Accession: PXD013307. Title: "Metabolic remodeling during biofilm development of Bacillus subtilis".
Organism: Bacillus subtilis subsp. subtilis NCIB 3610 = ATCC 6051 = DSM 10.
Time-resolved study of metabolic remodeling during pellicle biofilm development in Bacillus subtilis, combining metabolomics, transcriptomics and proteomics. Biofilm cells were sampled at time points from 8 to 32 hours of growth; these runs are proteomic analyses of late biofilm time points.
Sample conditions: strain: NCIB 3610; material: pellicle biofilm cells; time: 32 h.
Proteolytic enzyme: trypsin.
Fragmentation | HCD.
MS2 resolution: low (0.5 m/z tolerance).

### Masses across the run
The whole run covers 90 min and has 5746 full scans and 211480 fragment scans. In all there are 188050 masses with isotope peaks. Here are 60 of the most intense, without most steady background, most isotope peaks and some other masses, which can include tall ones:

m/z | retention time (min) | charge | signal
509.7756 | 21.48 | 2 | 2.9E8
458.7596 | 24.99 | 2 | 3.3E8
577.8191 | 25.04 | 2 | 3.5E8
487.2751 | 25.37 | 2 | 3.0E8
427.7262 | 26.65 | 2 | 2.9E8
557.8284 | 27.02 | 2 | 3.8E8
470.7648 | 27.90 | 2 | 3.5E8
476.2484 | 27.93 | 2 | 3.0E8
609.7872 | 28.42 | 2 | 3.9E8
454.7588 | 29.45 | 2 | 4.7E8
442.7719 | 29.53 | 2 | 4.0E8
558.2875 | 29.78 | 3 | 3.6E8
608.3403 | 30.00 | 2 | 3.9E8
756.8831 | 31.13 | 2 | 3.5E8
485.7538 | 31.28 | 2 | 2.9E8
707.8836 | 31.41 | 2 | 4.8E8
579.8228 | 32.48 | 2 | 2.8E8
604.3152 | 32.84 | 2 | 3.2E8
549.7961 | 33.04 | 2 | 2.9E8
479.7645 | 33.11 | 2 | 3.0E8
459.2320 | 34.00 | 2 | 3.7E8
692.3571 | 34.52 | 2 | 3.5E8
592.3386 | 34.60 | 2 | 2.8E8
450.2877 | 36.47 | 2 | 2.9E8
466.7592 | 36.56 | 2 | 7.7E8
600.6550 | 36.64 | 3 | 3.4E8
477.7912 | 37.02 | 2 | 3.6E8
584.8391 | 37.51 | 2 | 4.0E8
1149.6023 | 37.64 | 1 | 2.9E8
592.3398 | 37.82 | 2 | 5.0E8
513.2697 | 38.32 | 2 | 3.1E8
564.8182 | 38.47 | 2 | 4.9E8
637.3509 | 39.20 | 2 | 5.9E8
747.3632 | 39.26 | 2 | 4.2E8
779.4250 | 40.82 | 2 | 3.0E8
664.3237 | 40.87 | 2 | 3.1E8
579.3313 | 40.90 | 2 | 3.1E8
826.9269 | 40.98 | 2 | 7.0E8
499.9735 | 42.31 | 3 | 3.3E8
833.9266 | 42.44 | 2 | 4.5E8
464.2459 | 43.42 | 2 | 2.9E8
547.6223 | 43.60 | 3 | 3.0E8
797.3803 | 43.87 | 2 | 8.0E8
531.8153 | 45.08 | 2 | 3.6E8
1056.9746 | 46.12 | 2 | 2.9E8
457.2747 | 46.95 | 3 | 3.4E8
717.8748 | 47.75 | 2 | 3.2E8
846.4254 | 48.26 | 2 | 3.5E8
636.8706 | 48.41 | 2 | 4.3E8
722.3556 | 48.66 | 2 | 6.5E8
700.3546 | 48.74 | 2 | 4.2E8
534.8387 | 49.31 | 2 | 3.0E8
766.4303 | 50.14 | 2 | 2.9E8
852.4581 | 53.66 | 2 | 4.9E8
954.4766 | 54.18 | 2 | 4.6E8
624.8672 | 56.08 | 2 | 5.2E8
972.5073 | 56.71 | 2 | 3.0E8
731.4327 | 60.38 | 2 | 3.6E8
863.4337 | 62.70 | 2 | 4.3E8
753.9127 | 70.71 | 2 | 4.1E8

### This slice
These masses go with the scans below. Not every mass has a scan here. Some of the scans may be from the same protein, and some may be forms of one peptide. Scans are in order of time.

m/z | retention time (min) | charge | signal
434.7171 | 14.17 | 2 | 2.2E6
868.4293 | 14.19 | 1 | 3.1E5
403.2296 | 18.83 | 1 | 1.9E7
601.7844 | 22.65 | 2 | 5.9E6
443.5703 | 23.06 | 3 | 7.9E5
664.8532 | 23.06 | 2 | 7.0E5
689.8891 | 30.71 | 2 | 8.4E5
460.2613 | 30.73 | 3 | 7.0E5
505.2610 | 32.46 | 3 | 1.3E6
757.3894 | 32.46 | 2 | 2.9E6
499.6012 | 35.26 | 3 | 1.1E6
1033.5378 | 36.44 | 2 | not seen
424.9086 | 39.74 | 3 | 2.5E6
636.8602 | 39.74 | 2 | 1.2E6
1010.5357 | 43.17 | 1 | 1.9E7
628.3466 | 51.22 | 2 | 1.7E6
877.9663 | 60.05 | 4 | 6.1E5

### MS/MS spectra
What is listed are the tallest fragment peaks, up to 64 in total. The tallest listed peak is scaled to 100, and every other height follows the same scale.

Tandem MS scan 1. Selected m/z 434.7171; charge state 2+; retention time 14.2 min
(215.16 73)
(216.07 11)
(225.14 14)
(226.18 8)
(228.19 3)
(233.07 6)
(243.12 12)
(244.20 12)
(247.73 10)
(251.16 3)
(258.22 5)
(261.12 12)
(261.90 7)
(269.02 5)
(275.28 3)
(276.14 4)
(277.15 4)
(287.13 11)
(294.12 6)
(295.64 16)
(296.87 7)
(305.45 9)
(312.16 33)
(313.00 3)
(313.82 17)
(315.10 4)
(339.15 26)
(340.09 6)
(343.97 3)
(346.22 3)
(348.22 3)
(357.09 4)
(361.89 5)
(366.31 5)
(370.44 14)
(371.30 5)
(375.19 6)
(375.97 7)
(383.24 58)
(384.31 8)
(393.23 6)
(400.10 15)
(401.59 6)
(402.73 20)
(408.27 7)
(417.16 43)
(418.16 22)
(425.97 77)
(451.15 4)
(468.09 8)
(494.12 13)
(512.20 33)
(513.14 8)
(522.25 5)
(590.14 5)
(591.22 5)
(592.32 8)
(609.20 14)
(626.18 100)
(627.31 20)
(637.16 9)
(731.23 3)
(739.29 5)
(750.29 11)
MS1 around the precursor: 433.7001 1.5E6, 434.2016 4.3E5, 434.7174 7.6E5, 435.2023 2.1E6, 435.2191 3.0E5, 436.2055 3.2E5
First choice: ELNEAHR
Est. probability: 99%
Labelled peaks: 215.16 a2, 225.14 b2-H2O, 243.12 b2, 294.12 y2-H2O, 312.16 y2, 313.82 y5^2, 339.15 b3-H2O, 357.09 b3, 370.44 y6^2, 383.24 y3, 384.31 y3 13C, 425.97 precursor-H2O^2, 512.20 y4, 513.14 y4 13C, 626.18 y5, 627.31 y5 13C, 739.29 y6

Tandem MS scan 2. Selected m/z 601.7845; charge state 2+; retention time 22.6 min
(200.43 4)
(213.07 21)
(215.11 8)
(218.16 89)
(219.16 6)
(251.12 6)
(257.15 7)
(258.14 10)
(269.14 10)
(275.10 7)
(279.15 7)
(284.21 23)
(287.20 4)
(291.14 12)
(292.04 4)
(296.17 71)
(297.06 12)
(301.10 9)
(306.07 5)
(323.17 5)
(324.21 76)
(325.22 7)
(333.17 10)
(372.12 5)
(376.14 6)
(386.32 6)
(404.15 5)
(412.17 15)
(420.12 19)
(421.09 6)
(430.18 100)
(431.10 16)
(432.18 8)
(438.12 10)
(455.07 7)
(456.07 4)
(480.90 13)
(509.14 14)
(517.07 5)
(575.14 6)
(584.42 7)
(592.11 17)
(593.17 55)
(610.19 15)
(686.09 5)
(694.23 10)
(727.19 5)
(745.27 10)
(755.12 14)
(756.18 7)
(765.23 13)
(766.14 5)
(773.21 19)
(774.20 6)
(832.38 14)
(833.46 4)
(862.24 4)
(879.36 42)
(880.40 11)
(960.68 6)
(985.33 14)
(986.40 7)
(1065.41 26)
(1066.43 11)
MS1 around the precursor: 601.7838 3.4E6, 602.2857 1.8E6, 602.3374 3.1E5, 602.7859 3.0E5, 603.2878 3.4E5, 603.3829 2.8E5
First choice: HWNATYPDAK
Est. probability: 99%
Labelled peaks: 218.16 y2, 296.17 a2, 306.07 b2-H2O, 324.21 b2, 333.17 y3, 412.17 y4-H2O, 420.12 b3-H2O, 430.18 y4, 431.10 y4 13C, 438.12 b3, 509.14 b4, 575.14 y5-H2O, 592.11 b5-H2O, 593.17 y5, 610.19 b5, 694.23 y6, 745.27 a6, 765.23 y7, 766.14 y7 13C, 773.21 b6, 774.20 b6 13C, 862.24 y8-NH3, 879.36 y8, 880.40 y8 13C, 985.33 b8, 986.40 b8 13C, 1065.41 y9, 1066.43 y9 13C

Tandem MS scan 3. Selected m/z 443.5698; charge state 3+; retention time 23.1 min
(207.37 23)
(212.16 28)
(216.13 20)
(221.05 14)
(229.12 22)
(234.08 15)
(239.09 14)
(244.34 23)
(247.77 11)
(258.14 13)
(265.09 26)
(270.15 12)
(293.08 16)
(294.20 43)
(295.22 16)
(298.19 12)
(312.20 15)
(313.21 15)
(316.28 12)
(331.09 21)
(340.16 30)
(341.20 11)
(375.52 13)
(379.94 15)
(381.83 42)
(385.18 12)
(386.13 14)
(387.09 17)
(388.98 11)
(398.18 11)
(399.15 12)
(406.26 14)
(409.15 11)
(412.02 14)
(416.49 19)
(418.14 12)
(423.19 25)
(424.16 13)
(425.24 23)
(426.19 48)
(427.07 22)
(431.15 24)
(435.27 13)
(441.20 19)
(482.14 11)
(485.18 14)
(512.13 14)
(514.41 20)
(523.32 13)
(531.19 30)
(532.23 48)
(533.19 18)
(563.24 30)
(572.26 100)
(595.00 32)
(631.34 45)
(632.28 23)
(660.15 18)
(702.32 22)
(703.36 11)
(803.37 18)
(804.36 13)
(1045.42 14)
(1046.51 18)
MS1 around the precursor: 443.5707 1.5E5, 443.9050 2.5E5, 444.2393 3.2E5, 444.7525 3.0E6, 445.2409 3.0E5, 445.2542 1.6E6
First choice: VSPGGQTAVTHFK
Est. probability: 99%
Labelled peaks: 216.13 y3^2, 294.20 y2, 316.28 y5^2, 381.83 y11^3, 398.18 b5, 399.15 b9^2, 431.15 y3, 523.32 y10^2, 532.23 y4, 533.19 y4 13C, 572.26 y11^2, 631.34 y5, 632.28 y5 13C, 702.32 y6, 703.36 y6 13C, 803.37 y7, 1045.42 y10

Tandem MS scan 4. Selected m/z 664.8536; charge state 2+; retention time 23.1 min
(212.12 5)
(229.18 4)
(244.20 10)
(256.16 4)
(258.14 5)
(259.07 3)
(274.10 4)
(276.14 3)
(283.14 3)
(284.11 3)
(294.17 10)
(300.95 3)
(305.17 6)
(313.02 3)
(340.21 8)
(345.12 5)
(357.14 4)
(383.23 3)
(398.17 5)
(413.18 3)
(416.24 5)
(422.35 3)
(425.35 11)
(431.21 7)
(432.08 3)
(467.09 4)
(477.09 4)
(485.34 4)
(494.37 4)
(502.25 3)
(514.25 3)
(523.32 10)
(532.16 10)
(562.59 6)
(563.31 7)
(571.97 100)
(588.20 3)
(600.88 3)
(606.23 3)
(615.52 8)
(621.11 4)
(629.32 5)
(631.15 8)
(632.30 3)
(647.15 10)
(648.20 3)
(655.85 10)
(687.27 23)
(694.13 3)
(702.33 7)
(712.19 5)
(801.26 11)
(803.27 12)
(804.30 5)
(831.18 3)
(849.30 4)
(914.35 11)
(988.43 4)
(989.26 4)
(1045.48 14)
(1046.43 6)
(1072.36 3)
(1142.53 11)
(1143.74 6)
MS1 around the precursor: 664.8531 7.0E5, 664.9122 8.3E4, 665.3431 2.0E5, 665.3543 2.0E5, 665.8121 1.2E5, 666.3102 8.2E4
The same neutral mass as scan 3, in a different charge state and at about the same time. Recurring here: that scan's y3, y4, y5, y6, y7, y10, y10^2 and y11^2.
First choice: VSPGGQTAVTHFK
Est. probability: 99%
Labelled peaks: 256.16 a3, 276.14 y2-H2O, 284.11 b3, 294.17 y2, 398.17 b5, 413.18 y3-H2O, 431.21 y3, 523.32 y10^2, 532.16 y4, 571.97 y11^2, 615.52 y12^2, 631.15 y5, 632.30 y5 13C, 655.85 precursor-H2O^2, 702.33 y6, 803.27 y7, 804.30 y7 13C, 914.35 y8-NH3, 988.43 y9, 1045.48 y10, 1046.43 y10 13C, 1142.53 y11

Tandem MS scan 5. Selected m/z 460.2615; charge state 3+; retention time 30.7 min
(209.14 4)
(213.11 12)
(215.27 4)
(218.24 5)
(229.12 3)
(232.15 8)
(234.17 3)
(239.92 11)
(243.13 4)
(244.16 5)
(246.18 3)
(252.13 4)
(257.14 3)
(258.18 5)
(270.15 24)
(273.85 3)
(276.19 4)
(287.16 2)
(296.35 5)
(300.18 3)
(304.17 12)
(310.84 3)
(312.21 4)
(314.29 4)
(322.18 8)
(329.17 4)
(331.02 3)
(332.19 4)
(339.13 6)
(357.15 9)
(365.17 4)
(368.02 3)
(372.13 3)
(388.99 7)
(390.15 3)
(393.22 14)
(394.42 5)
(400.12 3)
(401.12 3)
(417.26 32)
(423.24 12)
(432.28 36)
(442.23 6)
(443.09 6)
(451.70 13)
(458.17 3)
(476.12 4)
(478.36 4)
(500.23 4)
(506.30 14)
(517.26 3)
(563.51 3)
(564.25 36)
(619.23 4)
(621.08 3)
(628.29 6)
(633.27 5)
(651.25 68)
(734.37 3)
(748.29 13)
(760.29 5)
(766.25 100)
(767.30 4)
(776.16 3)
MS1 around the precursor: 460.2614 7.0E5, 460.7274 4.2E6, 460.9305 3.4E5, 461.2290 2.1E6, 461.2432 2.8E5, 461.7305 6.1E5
First choice: LAHAILDQQLEK
Est. probability: 99%
Labelled peaks: 276.19 y2, 304.17 b3-H2O, 322.18 b3, 393.22 b4, 506.30 b5, 517.26 y4, 734.37 b7, 760.29 y6

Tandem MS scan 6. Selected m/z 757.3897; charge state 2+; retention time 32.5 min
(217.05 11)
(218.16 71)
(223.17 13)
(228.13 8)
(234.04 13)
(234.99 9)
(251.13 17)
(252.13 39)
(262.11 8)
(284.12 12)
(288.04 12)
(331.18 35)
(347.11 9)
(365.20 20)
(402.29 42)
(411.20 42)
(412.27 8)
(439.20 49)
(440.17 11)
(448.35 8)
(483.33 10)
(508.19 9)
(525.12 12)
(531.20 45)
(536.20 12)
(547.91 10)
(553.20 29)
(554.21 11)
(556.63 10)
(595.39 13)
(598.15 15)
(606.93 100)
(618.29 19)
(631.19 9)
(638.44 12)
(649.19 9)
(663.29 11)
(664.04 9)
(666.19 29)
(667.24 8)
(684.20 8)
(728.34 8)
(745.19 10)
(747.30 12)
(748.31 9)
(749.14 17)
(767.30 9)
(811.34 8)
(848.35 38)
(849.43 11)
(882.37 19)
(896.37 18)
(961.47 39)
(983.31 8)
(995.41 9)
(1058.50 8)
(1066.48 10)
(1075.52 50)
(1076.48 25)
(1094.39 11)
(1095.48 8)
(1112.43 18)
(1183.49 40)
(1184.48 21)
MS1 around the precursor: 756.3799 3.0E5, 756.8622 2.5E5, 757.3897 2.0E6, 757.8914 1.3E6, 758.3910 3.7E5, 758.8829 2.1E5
First choice: GMIHNLTESEALAK
Est. probability: 99%
Labelled peaks: 218.16 y2, 284.12 b3-H2O, 331.18 y3, 402.29 y4, 411.20 a4, 439.20 b4, 440.17 b4 13C, 525.12 a5, 531.20 y5, 536.20 b5-NH3, 553.20 b5, 554.21 b5 13C, 606.93 y11^2, 618.29 y6, 649.19 b6-NH3, 663.29 y12^2, 666.19 b6, 667.24 b6 13C, 684.20 b13^2, 747.30 y7, 767.30 b7, 848.35 y8, 849.43 y8 13C, 896.37 b8, 961.47 y9, 983.31 b9, 1058.50 y10-NH3, 1075.52 y10, 1076.48 y10 13C, 1094.39 b10-H2O, 1112.43 b10, 1183.49 b11, 1184.48 b11 13C

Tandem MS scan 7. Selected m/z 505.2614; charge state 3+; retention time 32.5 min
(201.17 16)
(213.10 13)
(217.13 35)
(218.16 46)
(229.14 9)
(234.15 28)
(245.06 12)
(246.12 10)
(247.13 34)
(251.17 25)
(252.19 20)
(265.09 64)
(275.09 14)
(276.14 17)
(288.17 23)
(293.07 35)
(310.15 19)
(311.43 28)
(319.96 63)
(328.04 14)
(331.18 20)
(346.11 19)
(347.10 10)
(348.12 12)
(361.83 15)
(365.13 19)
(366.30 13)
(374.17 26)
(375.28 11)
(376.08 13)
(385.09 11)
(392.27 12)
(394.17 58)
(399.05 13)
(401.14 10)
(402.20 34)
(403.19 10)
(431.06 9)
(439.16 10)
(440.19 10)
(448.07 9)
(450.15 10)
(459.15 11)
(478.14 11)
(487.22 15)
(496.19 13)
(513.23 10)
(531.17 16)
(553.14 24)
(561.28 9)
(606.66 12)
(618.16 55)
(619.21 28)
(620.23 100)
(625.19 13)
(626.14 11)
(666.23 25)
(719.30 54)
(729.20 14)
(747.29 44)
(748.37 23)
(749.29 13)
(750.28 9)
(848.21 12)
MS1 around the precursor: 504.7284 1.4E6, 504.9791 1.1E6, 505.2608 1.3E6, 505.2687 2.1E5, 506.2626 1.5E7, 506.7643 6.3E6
Same neutral mass as scan 6, in a different charge state and at about the same time. Recurring here: that scan's b6, y2, y3, y4, y5, y6, y7 and y11^2.
First choice: GMIHNLTESEALAK
Est. probability: 99%
Labelled peaks: 218.16 y2, 331.18 y3, 374.17 y7^2, 402.20 y4, 403.19 y4 13C, 439.16 b4, 513.23 y5-H2O, 531.17 y5, 553.14 b5, 606.66 y11^2, 618.16 y6, 619.21 y6 13C, 666.23 b6, 747.29 y7, 748.37 y7 13C

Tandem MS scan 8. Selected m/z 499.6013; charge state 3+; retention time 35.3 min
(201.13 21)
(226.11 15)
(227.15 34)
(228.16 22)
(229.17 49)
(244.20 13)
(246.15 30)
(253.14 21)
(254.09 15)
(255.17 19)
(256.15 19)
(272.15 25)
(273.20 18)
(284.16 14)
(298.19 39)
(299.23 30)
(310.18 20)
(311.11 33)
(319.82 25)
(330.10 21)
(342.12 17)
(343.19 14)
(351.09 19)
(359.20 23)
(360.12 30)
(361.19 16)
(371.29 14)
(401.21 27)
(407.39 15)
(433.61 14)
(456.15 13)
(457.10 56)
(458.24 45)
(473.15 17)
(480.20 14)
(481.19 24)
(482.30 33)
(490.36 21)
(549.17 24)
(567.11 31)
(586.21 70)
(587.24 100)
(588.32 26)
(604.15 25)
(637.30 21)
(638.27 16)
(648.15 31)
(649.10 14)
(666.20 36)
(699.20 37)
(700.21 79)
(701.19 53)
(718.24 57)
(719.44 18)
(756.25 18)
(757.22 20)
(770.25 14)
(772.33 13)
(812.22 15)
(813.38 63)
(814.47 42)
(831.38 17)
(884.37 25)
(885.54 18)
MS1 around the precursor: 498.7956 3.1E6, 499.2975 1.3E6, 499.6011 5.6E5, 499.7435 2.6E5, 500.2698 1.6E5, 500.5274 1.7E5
First choice: VNHESVLNNMIVK
Est. probability: 99%
Labelled peaks: 246.15 y2, 284.16 b5^2, 342.12 y3-NH3, 351.09 b3, 359.20 y3, 473.15 y4-NH3, 480.20 b4, 490.36 y4, 549.17 b5-H2O, 567.11 b5, 586.21 y5-H2O, 604.15 y5, 666.20 b6, 699.20 y12^2, 718.24 y6, 719.44 y6 13C, 831.38 y7

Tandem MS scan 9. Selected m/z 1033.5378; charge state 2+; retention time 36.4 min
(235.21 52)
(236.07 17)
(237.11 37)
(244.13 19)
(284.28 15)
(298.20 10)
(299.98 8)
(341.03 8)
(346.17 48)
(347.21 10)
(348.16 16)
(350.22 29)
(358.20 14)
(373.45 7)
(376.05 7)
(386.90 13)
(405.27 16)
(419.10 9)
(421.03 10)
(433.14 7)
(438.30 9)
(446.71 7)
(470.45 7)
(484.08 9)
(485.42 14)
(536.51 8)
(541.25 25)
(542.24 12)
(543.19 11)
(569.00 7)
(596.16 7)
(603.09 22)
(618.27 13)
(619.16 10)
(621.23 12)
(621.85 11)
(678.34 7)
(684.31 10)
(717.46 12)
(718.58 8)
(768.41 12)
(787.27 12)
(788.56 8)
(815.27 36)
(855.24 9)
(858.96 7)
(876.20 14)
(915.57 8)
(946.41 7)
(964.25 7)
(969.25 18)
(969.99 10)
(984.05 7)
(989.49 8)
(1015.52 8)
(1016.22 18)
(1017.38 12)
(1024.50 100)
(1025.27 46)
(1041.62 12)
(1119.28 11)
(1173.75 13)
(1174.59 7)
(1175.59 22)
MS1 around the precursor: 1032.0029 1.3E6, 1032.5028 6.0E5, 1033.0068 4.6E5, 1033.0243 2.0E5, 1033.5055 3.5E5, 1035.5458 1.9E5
First choice: VHLASLGHPLTGDSLYGGGSK
Est. probability: 99%
Labelled peaks: 237.11 b2, 348.16 y4, 350.22 b3, 405.27 y5, 421.03 b4, 569.00 y12-H2O^2, 621.23 b6, 678.34 b7, 768.41 y8, 815.27 b8, 858.96 y18^2, 915.57 y19^2, 984.05 y20^2, 1024.50 precursor-H2O^2, 1041.62 y11

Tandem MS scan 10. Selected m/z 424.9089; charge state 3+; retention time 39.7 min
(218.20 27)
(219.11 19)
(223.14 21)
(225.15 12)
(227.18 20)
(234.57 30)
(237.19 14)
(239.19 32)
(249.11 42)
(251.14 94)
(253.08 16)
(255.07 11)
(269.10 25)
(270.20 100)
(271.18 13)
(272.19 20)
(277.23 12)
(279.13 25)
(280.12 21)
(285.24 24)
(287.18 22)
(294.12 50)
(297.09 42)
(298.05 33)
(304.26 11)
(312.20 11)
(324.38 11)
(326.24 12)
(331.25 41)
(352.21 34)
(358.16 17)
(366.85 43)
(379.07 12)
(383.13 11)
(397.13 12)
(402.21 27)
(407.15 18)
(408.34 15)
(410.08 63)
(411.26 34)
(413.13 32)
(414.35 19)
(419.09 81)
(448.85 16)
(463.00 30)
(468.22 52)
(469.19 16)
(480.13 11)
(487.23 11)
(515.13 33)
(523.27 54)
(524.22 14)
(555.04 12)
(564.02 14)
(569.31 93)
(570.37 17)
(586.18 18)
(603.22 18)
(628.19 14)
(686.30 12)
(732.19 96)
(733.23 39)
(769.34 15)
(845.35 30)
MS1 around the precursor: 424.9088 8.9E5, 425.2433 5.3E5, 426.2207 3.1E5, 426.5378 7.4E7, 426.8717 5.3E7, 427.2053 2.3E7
First choice: QWILYTHIAK
Est. probability: 99%
Labelled peaks: 218.20 y2, 285.24 y5^2, 287.18 a2, 331.25 y3, 366.85 y6^2, 419.09 precursor-H2O^3, 468.22 y4, 469.19 y4 13C, 480.13 y8^2, 564.02 b9^2 or y9-H2O^2, 569.31 y5, 570.37 y5 13C, 732.19 y6, 733.23 y6 13C, 845.35 y7

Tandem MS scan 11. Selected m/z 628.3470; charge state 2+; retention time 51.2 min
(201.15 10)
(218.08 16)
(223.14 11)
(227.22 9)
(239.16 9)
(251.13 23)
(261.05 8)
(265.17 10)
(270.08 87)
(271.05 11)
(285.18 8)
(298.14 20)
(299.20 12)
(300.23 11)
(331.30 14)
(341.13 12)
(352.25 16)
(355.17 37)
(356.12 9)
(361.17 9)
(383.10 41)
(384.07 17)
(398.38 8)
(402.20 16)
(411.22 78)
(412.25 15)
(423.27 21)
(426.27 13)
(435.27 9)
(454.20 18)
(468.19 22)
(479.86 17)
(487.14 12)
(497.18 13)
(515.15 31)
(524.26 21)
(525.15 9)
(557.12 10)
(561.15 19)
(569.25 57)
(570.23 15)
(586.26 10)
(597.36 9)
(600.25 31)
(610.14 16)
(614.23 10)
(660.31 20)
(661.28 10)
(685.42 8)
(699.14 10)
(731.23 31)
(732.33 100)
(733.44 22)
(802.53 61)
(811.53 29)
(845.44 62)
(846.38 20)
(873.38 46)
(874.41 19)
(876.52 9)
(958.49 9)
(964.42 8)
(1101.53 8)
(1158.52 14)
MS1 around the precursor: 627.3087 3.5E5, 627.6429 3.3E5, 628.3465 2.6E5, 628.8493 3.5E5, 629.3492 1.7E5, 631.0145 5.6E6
Relative to scan 10, this peptide measures about 17.03 Da lighter. The peaks in common include scan 10's y2, y3, y4, y5, y5^2, y6, y7 and y8^2.
First choice: [-17.0265]-QWILYTHIAK
Est. probability: 99%
Labelled peaks: 201.15 y2-NH3, 218.08 y2, 270.08 a2, 285.18 y5^2, 298.14 b2, 331.30 y3, 383.10 a3, 411.22 b3, 412.25 b3 13C, 423.27 y7^2, 468.19 y4, 479.86 y8^2, 524.26 b4, 525.15 b4 13C, 569.25 y5, 570.23 y5 13C, 732.33 y6, 733.44 y6 13C, 845.44 y7, 846.38 y7 13C, 958.49 y8

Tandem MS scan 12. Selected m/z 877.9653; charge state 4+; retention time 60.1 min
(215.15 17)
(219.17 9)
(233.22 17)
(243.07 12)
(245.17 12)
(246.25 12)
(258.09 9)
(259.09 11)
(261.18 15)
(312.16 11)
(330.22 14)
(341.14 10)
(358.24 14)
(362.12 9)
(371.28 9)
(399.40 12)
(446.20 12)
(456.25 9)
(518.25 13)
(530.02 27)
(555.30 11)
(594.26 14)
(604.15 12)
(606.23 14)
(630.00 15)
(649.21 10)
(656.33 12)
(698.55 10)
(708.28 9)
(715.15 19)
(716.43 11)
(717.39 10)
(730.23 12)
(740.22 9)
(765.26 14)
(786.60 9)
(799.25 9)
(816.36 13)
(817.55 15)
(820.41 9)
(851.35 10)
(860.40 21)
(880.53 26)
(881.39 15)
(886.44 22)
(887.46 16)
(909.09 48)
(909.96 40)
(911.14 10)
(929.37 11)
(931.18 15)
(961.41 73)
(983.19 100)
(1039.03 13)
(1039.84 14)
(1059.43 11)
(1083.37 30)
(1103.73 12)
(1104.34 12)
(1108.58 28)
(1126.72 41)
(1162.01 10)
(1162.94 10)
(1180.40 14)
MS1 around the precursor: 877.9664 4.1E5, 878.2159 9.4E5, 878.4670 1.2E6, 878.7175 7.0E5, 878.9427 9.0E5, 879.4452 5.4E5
First choice: NDKPFITLEEASSLFGPLTHGRPDPLTESIVK
Est. probability: 90%
Labelled peaks: 341.14 b3-NH3 or y3-H2O, 358.24 b3 or b6^2, 446.20 y4, 594.26 b10^2, 630.00 b11^2, 656.33 y12^2, 715.15 b6, 816.36 b7, 880.53 y16^2, 886.44 y8, 887.46 y8 13C, 909.09 y17^2, 929.37 b8, 1039.03 y19^2

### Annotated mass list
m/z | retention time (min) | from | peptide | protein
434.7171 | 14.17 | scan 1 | ELNEAHR | yusU
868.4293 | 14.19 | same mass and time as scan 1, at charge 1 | ELNEAHR | yusU
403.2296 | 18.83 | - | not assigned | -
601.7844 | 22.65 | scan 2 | HWNATYPDAK | yusU
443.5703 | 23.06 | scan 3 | VSPGGQTAVTHFK | yhcT
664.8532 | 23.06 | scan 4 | VSPGGQTAVTHFK | yhcT
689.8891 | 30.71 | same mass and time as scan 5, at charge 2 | LAHAILDQQLEK | yhcT
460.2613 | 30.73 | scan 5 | LAHAILDQQLEK | yhcT
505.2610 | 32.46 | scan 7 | GMIHNLTESEALAK | yuxN
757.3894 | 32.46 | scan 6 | GMIHNLTESEALAK | yuxN
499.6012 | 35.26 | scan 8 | VNHESVLNNMIVK | yhcT
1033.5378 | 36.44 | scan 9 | VHLASLGHPLTGDSLYGGGSK | yhcT
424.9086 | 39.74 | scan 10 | QWILYTHIAK | yusU
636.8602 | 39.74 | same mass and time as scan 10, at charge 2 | QWILYTHIAK | yusU
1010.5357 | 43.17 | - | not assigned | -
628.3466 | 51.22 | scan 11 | [-17.0265]-QWILYTHIAK | yusU
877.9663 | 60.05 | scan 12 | NDKPFITLEEASSLFGPLTHGRPDPLTESIVK | yuxN

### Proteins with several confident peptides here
- Scans 1, 2, 10 and 11: 3 peptides of Uncharacterized protein YusU (yusU, O32187). These scans cover residues 48-57, 65-74 and 86-92 of its 95 residues.
- Scans 3, 4, 5, 8 and 9: 4 peptides of Uncharacterized RNA pseudouridine synthase YhcT (yhcT, P54604). These scans cover residues 47-59, 152-163, 201-213 and 240-260 of its 302 residues.
- Scans 6, 7 and 12: 2 peptides of Uncharacterized HTH-type transcriptional regulator YuxN (yuxN, P40950). These scans cover residues 193-224 and 264-277 of its 291 residues.